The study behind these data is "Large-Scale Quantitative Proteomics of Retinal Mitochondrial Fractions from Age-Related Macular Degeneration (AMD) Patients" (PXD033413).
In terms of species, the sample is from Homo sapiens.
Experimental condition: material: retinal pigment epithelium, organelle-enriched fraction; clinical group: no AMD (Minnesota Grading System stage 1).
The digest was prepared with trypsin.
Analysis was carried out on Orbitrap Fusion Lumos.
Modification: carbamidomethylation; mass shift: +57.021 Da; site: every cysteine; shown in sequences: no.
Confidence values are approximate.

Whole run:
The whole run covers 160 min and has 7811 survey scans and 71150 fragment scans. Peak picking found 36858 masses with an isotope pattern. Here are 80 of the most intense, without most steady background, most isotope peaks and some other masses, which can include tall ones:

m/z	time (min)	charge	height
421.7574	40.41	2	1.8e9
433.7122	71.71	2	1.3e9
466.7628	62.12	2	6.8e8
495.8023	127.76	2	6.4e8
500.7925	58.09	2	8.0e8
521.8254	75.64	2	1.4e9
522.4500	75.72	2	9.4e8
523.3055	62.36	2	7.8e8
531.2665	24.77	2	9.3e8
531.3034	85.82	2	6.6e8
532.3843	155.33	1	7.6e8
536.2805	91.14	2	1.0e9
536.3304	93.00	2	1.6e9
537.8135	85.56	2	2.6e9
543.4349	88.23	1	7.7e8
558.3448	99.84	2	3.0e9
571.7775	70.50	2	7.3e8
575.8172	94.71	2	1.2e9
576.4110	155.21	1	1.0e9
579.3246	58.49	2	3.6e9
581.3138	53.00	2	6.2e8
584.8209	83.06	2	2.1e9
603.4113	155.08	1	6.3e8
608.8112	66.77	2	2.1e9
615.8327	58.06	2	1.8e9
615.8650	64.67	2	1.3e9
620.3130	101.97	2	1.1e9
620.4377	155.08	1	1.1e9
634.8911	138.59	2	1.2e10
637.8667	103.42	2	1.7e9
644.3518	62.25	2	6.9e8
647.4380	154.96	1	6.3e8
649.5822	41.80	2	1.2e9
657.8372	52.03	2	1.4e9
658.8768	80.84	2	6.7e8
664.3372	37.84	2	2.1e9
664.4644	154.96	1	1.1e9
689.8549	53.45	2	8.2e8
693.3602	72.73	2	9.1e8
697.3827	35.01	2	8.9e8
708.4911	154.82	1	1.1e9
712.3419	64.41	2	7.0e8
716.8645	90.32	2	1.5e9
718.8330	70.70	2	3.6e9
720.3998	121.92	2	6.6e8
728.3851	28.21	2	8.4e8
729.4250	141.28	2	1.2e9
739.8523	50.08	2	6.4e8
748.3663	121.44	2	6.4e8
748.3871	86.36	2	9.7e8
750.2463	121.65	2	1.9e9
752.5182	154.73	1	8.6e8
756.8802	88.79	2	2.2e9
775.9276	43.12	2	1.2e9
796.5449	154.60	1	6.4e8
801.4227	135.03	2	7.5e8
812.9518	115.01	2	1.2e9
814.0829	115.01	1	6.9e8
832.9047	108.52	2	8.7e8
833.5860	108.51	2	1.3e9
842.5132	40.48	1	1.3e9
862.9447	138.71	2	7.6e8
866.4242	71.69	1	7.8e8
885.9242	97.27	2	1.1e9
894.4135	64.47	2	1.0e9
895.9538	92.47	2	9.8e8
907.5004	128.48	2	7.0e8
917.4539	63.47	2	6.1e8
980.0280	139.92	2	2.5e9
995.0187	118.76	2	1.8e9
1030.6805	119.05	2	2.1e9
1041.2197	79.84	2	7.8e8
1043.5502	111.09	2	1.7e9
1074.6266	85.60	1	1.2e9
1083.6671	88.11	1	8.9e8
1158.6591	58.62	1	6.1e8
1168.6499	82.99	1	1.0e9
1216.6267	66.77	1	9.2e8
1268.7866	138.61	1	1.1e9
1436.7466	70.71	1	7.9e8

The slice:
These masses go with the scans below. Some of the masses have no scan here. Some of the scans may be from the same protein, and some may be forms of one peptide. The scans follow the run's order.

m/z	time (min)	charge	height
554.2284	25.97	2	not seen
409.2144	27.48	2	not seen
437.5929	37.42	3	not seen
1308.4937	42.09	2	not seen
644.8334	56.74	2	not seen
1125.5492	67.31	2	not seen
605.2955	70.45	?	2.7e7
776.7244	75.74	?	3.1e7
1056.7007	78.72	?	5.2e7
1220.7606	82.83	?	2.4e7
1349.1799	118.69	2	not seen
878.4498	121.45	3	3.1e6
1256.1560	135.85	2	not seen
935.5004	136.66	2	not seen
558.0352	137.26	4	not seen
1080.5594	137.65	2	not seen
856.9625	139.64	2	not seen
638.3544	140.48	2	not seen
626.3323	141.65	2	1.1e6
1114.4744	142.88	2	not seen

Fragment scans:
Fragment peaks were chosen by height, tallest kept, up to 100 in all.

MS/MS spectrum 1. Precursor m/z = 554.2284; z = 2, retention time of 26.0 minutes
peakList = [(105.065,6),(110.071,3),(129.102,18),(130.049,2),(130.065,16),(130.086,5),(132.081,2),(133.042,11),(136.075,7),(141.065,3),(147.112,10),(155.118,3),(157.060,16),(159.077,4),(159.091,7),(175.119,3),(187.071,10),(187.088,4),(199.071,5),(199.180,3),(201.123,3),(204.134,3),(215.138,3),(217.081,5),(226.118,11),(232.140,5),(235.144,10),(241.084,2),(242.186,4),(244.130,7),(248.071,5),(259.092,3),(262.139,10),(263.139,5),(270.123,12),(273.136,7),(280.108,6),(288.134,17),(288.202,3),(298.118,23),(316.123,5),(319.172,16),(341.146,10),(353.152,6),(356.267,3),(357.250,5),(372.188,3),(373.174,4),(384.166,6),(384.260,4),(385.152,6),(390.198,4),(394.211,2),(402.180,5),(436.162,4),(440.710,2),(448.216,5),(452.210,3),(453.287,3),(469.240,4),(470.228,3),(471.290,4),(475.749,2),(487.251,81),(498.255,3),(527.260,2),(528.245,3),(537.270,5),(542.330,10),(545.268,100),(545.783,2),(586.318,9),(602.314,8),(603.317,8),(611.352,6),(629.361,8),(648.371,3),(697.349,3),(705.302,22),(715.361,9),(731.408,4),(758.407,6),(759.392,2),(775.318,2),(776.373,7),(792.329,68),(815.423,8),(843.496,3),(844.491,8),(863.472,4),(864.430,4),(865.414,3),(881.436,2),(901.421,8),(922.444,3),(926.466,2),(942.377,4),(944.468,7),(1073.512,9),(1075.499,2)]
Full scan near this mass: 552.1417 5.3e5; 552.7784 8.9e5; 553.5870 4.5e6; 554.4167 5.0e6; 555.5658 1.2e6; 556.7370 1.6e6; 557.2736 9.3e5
Explained peaks: 133.042 imm C(cam), 159.091 imm W, 175.119 y1, 232.140 y2, 273.136 y5++, 288.134 a2, 298.118 b2-H2O, 319.172 y3, 353.152 y6++, 385.152 b3-H2O, 448.216 y4, 527.260 y5-H2O, 528.245 y5-NH3, 545.268 y5, 705.302 y6, 792.329 y7
Best candidate: EWSCPESGR (prob. 99%)
Source protein: Low-density lipoprotein receptor-related protein 2 (LRP2, P98164)

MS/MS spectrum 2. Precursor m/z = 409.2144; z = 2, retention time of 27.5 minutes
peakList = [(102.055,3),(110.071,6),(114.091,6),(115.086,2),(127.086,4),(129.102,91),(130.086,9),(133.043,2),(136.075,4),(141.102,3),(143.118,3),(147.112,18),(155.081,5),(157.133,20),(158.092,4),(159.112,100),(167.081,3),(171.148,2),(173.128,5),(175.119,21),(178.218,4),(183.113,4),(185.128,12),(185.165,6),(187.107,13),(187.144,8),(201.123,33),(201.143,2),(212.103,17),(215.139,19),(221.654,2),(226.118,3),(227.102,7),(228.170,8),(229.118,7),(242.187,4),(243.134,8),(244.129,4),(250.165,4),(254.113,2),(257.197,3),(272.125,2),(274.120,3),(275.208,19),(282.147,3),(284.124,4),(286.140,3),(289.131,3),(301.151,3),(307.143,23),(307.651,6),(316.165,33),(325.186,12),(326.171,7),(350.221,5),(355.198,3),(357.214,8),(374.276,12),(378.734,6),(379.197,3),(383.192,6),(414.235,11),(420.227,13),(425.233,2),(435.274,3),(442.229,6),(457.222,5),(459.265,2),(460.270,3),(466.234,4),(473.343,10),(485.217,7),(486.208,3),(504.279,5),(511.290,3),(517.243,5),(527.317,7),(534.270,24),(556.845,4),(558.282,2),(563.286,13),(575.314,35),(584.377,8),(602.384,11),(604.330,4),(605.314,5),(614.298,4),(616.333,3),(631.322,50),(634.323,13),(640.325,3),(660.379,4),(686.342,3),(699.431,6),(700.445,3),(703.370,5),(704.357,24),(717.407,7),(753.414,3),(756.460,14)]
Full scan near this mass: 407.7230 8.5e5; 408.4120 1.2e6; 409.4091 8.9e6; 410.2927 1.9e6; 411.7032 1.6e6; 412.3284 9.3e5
Explained peaks: 129.102 y1-H2O, 130.086 y1-NH3, 133.043 imm C(cam), 147.112 y1, 159.112 a2, 187.107 b2, 289.131 y2-H2O, 307.143 y2, 307.651 y5-NH3++, 316.165 y5++, 325.186 PNL internal, 420.227 y3, 485.217 PNLC internal, 511.290 b5, 517.243 y4-NH3, 534.270 y4, 614.298 y5-NH3, 631.322 y5
Best candidate: SVPNLCK (prob. 99%)
Source protein: Low-density lipoprotein receptor-related protein 2 (LRP2, P98164)
Likely co-fragmented peptide: LKDIGPEVVKK (3+), giving 242.187 b2, 275.208 y2, 357.214 b3, 374.276 y3, 473.343 y4, 527.317 b5, 602.384 y5, 753.414 b7, 756.460 y7

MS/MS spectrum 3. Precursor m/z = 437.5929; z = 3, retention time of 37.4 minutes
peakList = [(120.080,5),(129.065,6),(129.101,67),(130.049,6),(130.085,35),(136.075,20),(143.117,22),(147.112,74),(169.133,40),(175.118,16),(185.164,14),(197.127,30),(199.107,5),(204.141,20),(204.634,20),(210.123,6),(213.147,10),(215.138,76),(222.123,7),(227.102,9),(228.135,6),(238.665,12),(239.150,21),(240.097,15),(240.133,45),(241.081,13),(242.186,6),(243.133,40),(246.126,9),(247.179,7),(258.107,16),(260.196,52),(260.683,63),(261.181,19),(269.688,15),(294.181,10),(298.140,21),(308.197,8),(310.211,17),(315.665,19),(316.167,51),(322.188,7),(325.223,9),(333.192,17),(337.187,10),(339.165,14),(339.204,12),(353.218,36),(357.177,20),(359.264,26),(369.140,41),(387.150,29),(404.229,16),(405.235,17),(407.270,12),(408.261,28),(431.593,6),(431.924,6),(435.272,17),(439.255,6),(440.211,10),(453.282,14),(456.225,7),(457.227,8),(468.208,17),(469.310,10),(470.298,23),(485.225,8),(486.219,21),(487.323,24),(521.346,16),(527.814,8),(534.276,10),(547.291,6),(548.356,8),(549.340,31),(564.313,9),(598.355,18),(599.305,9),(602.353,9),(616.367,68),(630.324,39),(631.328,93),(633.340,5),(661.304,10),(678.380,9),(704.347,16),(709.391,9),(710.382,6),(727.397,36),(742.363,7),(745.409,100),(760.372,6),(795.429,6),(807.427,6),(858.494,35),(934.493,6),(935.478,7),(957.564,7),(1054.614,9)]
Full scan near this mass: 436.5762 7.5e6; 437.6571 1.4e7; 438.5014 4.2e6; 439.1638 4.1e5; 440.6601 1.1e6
Explained peaks: 120.080 b2-H2O++, 129.101 y1-H2O, 130.085 y1-NH3, 147.112 y1, 239.150 b2-H2O, 240.133 b2-NH3, 242.186 y2-H2O, 260.196 y2, 310.211 PVL internal, 325.223 KPV internal, 337.187 b3-NH3, 339.165 EQV-H2O internal, 339.204 b6-H2O++, 357.177 EQV internal, 359.264 y3, 369.140 EEQ-H2O internal, 387.150 EEQ internal, 431.593 precursor-H2O+++, 431.924 precursor-H2O+++ isotope, 435.272 b4-H2O, 439.255 PVLE internal, 453.282 b4, 469.310 y4-H2O, 470.298 y4-NH3, 486.219 EEQV internal, 487.323 y4, 527.814 y9++, 548.356 b5-H2O, 549.340 b5-NH3, 598.355 y5-H2O, 616.367 y5, 678.380 b6-NH3, 727.397 y6-H2O, 745.409 y6, 807.427 b7-NH3, 858.494 y7, 934.493 b8-H2O, 935.478 b8-NH3, 957.564 y8, 1054.614 y9
Best candidate: QKPVLEEQVIK (prob. 99%)
Source protein: Kinectin (KTN1, Q86UP2)

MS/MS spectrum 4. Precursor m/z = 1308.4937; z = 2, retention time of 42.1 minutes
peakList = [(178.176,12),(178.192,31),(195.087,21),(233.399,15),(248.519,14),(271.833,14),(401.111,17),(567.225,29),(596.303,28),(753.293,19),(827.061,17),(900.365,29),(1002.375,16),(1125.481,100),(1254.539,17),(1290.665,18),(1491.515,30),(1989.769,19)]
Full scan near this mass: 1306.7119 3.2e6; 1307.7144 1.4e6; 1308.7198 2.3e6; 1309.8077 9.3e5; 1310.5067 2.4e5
Explained peaks: 195.087 b2, 567.225 y4, 753.293 y6, 900.365 y7, 1125.481 y10, 1491.515 b12
Best candidate: GHCLCGQCQCTEPGAFGEMCEK (prob. 60%)
Source protein: Integrin beta-5 (ITGB5, P18084), if the peptide is right

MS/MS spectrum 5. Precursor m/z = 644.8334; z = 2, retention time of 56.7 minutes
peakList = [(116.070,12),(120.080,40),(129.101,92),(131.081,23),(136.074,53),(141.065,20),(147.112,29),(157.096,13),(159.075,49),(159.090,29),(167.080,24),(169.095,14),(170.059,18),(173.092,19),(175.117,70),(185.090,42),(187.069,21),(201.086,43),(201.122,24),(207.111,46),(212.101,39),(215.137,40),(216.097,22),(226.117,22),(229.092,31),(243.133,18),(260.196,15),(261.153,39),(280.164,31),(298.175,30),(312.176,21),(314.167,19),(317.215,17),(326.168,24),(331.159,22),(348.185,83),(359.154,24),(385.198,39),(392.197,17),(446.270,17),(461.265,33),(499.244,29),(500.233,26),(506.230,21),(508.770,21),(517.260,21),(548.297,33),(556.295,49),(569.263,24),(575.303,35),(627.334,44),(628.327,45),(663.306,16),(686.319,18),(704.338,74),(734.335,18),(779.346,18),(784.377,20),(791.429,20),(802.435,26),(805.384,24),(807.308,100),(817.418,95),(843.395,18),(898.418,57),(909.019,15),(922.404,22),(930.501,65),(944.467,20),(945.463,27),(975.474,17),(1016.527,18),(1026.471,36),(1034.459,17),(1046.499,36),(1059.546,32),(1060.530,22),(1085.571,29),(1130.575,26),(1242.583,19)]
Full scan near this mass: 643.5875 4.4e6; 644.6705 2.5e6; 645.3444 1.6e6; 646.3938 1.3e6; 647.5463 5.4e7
Explained peaks: 129.101 y1-H2O, 131.081 a2, 141.065 b2-H2O, 147.112 y1, 159.075 b2, 201.122 y2-NH3, 212.101 b3-H2O, 314.167 AEL internal, 317.215 y3, 331.159 a4, 359.154 b4, 575.303 y5, 686.319 y6-H2O, 704.338 y6, 817.418 y7, 843.395 b8, 930.501 y8, 1059.546 y9, 1130.575 y10
Best candidate: ASAELIEEEVAK (prob. 99%)
Source protein: Histidine--tRNA ligase, cytoplasmic (HARS1, P12081)

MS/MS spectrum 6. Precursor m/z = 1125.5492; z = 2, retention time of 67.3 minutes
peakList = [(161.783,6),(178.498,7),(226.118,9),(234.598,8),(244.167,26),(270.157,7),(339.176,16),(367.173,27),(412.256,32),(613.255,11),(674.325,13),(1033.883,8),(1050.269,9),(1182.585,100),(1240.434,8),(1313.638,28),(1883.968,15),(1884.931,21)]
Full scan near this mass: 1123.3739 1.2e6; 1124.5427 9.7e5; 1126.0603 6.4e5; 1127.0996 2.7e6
Explained peaks: 244.167 y2, 339.176 a4, 367.173 b4, 412.256 y4, 1883.968 y18
Best candidate: GTAHPGEVTATCWAQSALPAPK (prob. 60%)
Source protein: Transmembrane protein 132A (TMEM132A, Q24JP5), if the peptide is right

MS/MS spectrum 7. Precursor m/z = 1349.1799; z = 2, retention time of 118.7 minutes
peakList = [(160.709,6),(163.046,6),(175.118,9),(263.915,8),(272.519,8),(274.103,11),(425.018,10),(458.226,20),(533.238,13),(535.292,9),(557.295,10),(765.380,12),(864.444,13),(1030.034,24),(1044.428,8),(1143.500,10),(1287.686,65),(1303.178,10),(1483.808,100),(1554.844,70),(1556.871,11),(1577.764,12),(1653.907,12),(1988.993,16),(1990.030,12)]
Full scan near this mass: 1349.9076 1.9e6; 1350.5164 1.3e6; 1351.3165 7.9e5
Explained peaks: 175.118 y1, 274.103 b3, 458.226 b5, 535.292 y5, 557.295 b6, 765.380 y7, 864.444 y8, 1044.428 b10, 1143.500 b11, 1287.686 y12, 1483.808 y14, 1554.844 y15, 1653.907 y16
Best candidate: SDALAVEDDQVAPVPLNVVETSSSVR (prob. 90%)
Source protein: Kinectin (KTN1, Q86UP2)

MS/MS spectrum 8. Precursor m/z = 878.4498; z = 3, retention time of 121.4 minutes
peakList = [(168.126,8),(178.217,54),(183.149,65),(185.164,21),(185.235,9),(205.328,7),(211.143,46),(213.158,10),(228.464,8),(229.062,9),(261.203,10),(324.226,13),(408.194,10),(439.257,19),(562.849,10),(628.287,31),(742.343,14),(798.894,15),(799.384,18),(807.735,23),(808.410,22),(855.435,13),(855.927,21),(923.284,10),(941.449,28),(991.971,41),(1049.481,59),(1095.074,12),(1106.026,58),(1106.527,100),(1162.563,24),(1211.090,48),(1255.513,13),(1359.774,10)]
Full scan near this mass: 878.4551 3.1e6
Explained peaks: 183.149 PL-CO internal, 185.164 a2, 211.143 PL internal, 213.158 b2, 324.226 PLL internal, 439.257 PLLD internal, 628.287 y11++, 742.343 y13++, 798.894 y14++, 807.735 y22+++, 855.435 y15++, 941.449 y17++, 991.971 y18++, 1049.481 y19++, 1106.026 y20++, 1106.527 y20++ isotope, 1162.563 y21++, 1211.090 y22++
Best candidate: LVPLLDTGDIIIDGGNSEYRDTTR (prob. 90%)
Source protein: 6-phosphogluconate dehydrogenase, decarboxylating (PGD, P52209)

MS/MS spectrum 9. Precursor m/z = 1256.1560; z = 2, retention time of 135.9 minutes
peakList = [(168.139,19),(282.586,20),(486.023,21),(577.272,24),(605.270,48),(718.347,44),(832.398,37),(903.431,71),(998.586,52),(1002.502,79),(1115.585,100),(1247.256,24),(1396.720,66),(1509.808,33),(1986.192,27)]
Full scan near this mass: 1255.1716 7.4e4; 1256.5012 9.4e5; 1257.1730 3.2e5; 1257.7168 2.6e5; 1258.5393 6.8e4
Explained peaks: 577.272 a6, 605.270 b6, 718.347 b7, 832.398 b8, 903.431 b9, 998.586 y9, 1002.502 b10, 1115.585 b11, 1396.720 y13, 1509.808 y14
Best candidate: [Gln->pyro-Glu]-QAAVDHINAVIPEGDPENTLLALK (prob. 90%)
Source protein: Ras GTPase-activating-like protein IQGAP2 (IQGAP2, Q13576)

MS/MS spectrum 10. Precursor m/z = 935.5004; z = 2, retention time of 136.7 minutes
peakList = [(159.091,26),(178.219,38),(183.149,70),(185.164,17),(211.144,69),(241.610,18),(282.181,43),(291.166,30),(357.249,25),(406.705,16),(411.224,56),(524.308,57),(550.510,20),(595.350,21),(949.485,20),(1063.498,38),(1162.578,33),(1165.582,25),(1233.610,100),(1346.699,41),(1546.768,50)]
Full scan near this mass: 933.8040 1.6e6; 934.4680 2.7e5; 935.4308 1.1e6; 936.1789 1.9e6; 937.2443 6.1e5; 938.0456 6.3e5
Explained peaks: 159.091 imm W, 183.149 a2, 211.144 b2, 282.181 PIA internal, 291.166 y3, 411.224 PIAE internal, 524.308 b5, 1063.498 y9, 1162.578 y10, 1233.610 y11, 1346.699 y12, 1546.768 y14
Best candidate: IPIAEIAVNWTEIEGSK (prob. 90%)
Source protein: Dolichyl-phosphate beta-glucosyltransferase (ALG5, Q9Y673)

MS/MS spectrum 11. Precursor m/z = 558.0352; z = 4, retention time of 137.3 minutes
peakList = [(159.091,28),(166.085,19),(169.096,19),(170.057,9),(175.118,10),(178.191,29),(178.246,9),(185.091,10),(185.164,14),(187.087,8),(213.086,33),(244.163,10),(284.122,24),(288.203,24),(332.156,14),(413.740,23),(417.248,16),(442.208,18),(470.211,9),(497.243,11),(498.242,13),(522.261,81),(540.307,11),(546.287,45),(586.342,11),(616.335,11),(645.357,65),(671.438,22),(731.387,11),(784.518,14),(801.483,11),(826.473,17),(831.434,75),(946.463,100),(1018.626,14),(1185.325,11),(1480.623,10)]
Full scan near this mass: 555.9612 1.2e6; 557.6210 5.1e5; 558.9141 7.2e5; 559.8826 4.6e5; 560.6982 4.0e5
Explained peaks: -
Best candidate: unidentified

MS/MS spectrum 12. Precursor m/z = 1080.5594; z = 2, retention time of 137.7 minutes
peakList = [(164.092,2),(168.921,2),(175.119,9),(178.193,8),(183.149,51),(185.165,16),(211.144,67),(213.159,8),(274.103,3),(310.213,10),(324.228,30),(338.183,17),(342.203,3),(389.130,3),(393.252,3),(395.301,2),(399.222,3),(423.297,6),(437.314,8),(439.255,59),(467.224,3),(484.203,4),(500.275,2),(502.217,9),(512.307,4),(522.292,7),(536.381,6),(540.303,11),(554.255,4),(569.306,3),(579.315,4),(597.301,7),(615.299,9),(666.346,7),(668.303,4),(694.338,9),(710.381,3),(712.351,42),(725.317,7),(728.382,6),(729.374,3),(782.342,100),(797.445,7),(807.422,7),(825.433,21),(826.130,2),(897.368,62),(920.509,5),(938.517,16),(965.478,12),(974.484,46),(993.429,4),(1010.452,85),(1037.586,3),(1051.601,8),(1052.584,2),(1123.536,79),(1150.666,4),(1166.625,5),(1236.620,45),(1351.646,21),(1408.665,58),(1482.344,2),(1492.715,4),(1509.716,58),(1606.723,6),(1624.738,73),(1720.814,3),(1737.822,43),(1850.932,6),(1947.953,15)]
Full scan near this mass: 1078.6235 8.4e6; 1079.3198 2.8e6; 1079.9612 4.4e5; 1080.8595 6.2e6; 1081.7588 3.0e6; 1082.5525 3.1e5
Explained peaks: 175.119 y1, 183.149 PL-CO internal, 185.165 a2, 211.144 PL internal, 213.159 b2, 274.103 DTG internal, 310.213 b3, 324.228 PLL internal, 338.183 y2, 342.203 LLD internal, 389.130 DTGD internal, 395.301 a4, 399.222 GDII internal, 423.297 b4, 439.255 PLLD internal, 467.224 y3, 536.381 b5, 540.303 PLLDT internal, 554.255 y4, 668.303 y5, 725.317 y6, 782.342 y7, 897.368 y8, 965.478 y18-H2O++, 974.484 y18++, 993.429 y9-NH3, 1010.452 y9, 1037.586 b10, 1123.536 y10, 1150.666 b11, 1236.620 y11, 1351.646 y12, 1408.665 y13, 1509.716 y14, 1606.723 y15-H2O, 1624.738 y15, 1720.814 y16-NH3, 1737.822 y16, 1947.953 y18
Best candidate: LVPLLDTGDIIIDGGNSEYR (prob. 99%)
Source protein: 6-phosphogluconate dehydrogenase, decarboxylating (PGD, P52209)

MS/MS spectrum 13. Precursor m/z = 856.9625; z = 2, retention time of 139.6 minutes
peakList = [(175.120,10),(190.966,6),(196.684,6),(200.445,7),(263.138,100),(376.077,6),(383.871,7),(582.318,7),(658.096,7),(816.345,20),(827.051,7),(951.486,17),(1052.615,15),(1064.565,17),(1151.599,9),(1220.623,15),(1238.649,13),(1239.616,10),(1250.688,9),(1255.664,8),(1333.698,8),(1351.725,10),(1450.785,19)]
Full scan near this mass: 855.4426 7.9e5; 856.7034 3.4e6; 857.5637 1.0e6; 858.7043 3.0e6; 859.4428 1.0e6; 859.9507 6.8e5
Explained peaks: 263.138 y2, 951.486 b9, 1064.565 b10, 1151.599 b11, 1220.623 b12-H2O, 1238.649 b12, 1333.698 b13-H2O, 1351.725 b13, 1450.785 b14
Best candidate: LSSIDGLHQISSIVPF (prob. 90%)
Source protein: Protein sel-1 homolog 3 (SEL1L3, Q68CR1)

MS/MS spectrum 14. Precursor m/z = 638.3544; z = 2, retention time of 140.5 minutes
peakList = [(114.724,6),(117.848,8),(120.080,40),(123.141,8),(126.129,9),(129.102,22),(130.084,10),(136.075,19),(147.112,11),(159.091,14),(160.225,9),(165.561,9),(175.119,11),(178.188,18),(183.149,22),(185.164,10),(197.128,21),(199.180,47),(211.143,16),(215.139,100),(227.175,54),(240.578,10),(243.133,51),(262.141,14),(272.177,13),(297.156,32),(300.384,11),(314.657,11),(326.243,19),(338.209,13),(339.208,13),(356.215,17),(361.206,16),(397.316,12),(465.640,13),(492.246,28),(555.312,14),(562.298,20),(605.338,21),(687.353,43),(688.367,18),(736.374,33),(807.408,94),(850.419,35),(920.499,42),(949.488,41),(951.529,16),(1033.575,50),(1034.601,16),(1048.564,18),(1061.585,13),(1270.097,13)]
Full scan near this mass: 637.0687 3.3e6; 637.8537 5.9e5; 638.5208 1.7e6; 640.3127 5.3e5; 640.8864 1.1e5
Explained peaks: 129.102 y1-H2O, 130.084 y1-NH3, 147.112 y1, 199.180 IL-CO internal, 215.139 a2, 227.175 IL internal, 243.133 b2, 262.141 y2, 338.209 b3-H2O, 356.215 b3, 361.206 y3, 492.246 y4, 605.338 y5, 736.374 y6, 807.408 y7, 920.499 y8, 1033.575 y9
Best candidate: EILLAMLMVDK (prob. 99%)
Source protein: Calmodulin-like protein 4 (CALML4, Q96GE6)

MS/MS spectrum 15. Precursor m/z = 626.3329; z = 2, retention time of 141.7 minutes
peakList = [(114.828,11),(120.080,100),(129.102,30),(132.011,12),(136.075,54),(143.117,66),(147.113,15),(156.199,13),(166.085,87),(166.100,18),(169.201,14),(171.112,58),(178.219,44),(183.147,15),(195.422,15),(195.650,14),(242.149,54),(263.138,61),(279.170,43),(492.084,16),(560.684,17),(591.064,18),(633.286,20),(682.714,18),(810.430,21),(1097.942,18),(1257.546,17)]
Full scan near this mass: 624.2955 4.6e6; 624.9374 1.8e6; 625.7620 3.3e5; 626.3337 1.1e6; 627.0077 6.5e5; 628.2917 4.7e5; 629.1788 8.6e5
Explained peaks: 120.080 imm F, 136.075 imm Y, 143.117 a2, 166.085 y1, 171.112 b2, 242.149 b3, 279.170 y2, 810.430 b9
Best candidate: GIAVDPTVGYLF (prob. 85%)
Source protein: Low-density lipoprotein receptor-related protein 2 (LRP2, P98164)

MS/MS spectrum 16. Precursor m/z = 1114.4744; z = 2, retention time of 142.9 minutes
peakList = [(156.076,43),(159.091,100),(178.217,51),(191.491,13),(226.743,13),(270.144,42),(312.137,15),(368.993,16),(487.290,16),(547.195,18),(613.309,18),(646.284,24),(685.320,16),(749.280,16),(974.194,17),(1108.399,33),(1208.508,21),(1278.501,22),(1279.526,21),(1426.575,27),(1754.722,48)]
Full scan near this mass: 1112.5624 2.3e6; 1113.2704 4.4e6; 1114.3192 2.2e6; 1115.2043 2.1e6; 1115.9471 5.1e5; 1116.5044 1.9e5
Explained peaks: 156.076 y1, 159.091 imm W, 270.144 b3-H2O, 547.195 y4, 1108.399 y9, 1278.501 y11, 1754.722 y15
Best candidate: SSLWPMTFGLACCAVEMMH (prob. 90%)
Source protein: NADH dehydrogenase [ubiquinone] iron-sulfur protein 7, mitochondrial (NDUFS7, O75251)

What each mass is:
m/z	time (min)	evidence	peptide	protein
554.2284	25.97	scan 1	EWSCPESGR	LRP2
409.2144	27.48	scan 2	SVPNLCK	LRP2
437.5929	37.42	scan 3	QKPVLEEQVIK	KTN1
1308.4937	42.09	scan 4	GHCLCGQCQCTEPGAFGEMCEK (uncertain)	ITGB5, if the peptide is right
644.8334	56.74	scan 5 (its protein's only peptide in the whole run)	ASAELIEEEVAK	HARS1 (rests on one peptide)
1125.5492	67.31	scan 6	GTAHPGEVTATCWAQSALPAPK (uncertain)	TMEM132A, if the peptide is right
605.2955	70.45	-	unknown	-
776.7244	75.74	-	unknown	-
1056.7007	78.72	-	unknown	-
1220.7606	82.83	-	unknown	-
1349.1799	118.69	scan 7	SDALAVEDDQVAPVPLNVVETSSSVR	KTN1
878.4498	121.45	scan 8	LVPLLDTGDIIIDGGNSEYRDTTR	PGD
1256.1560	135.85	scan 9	[Gln->pyro-Glu]-QAAVDHINAVIPEGDPENTLLALK	IQGAP2
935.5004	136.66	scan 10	IPIAEIAVNWTEIEGSK	ALG5
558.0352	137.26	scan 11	unknown	-
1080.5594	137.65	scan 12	LVPLLDTGDIIIDGGNSEYR	PGD
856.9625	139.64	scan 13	LSSIDGLHQISSIVPF	SEL1L3
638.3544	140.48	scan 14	EILLAMLMVDK	CALML4
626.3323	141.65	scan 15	GIAVDPTVGYLF	LRP2
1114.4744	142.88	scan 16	SSLWPMTFGLACCAVEMMH	NDUFS7

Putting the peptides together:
- Scans 1, 2 and 15: 3 peptides of Low-density lipoprotein receptor-related protein 2 (LRP2, P98164). These scans cover residues 270-278, 514-525 and 4329-4335 of its 4655 residues.
- Scans 3 and 7: 2 peptides of Kinectin (KTN1, Q86UP2). These scans cover residues 87-112 and 121-131 of its 1357 residues.
- Scans 8 and 12: 2 peptides of 6-phosphogluconate dehydrogenase, decarboxylating (PGD, P52209). These scans cover residues 88-111 of its 483 residues.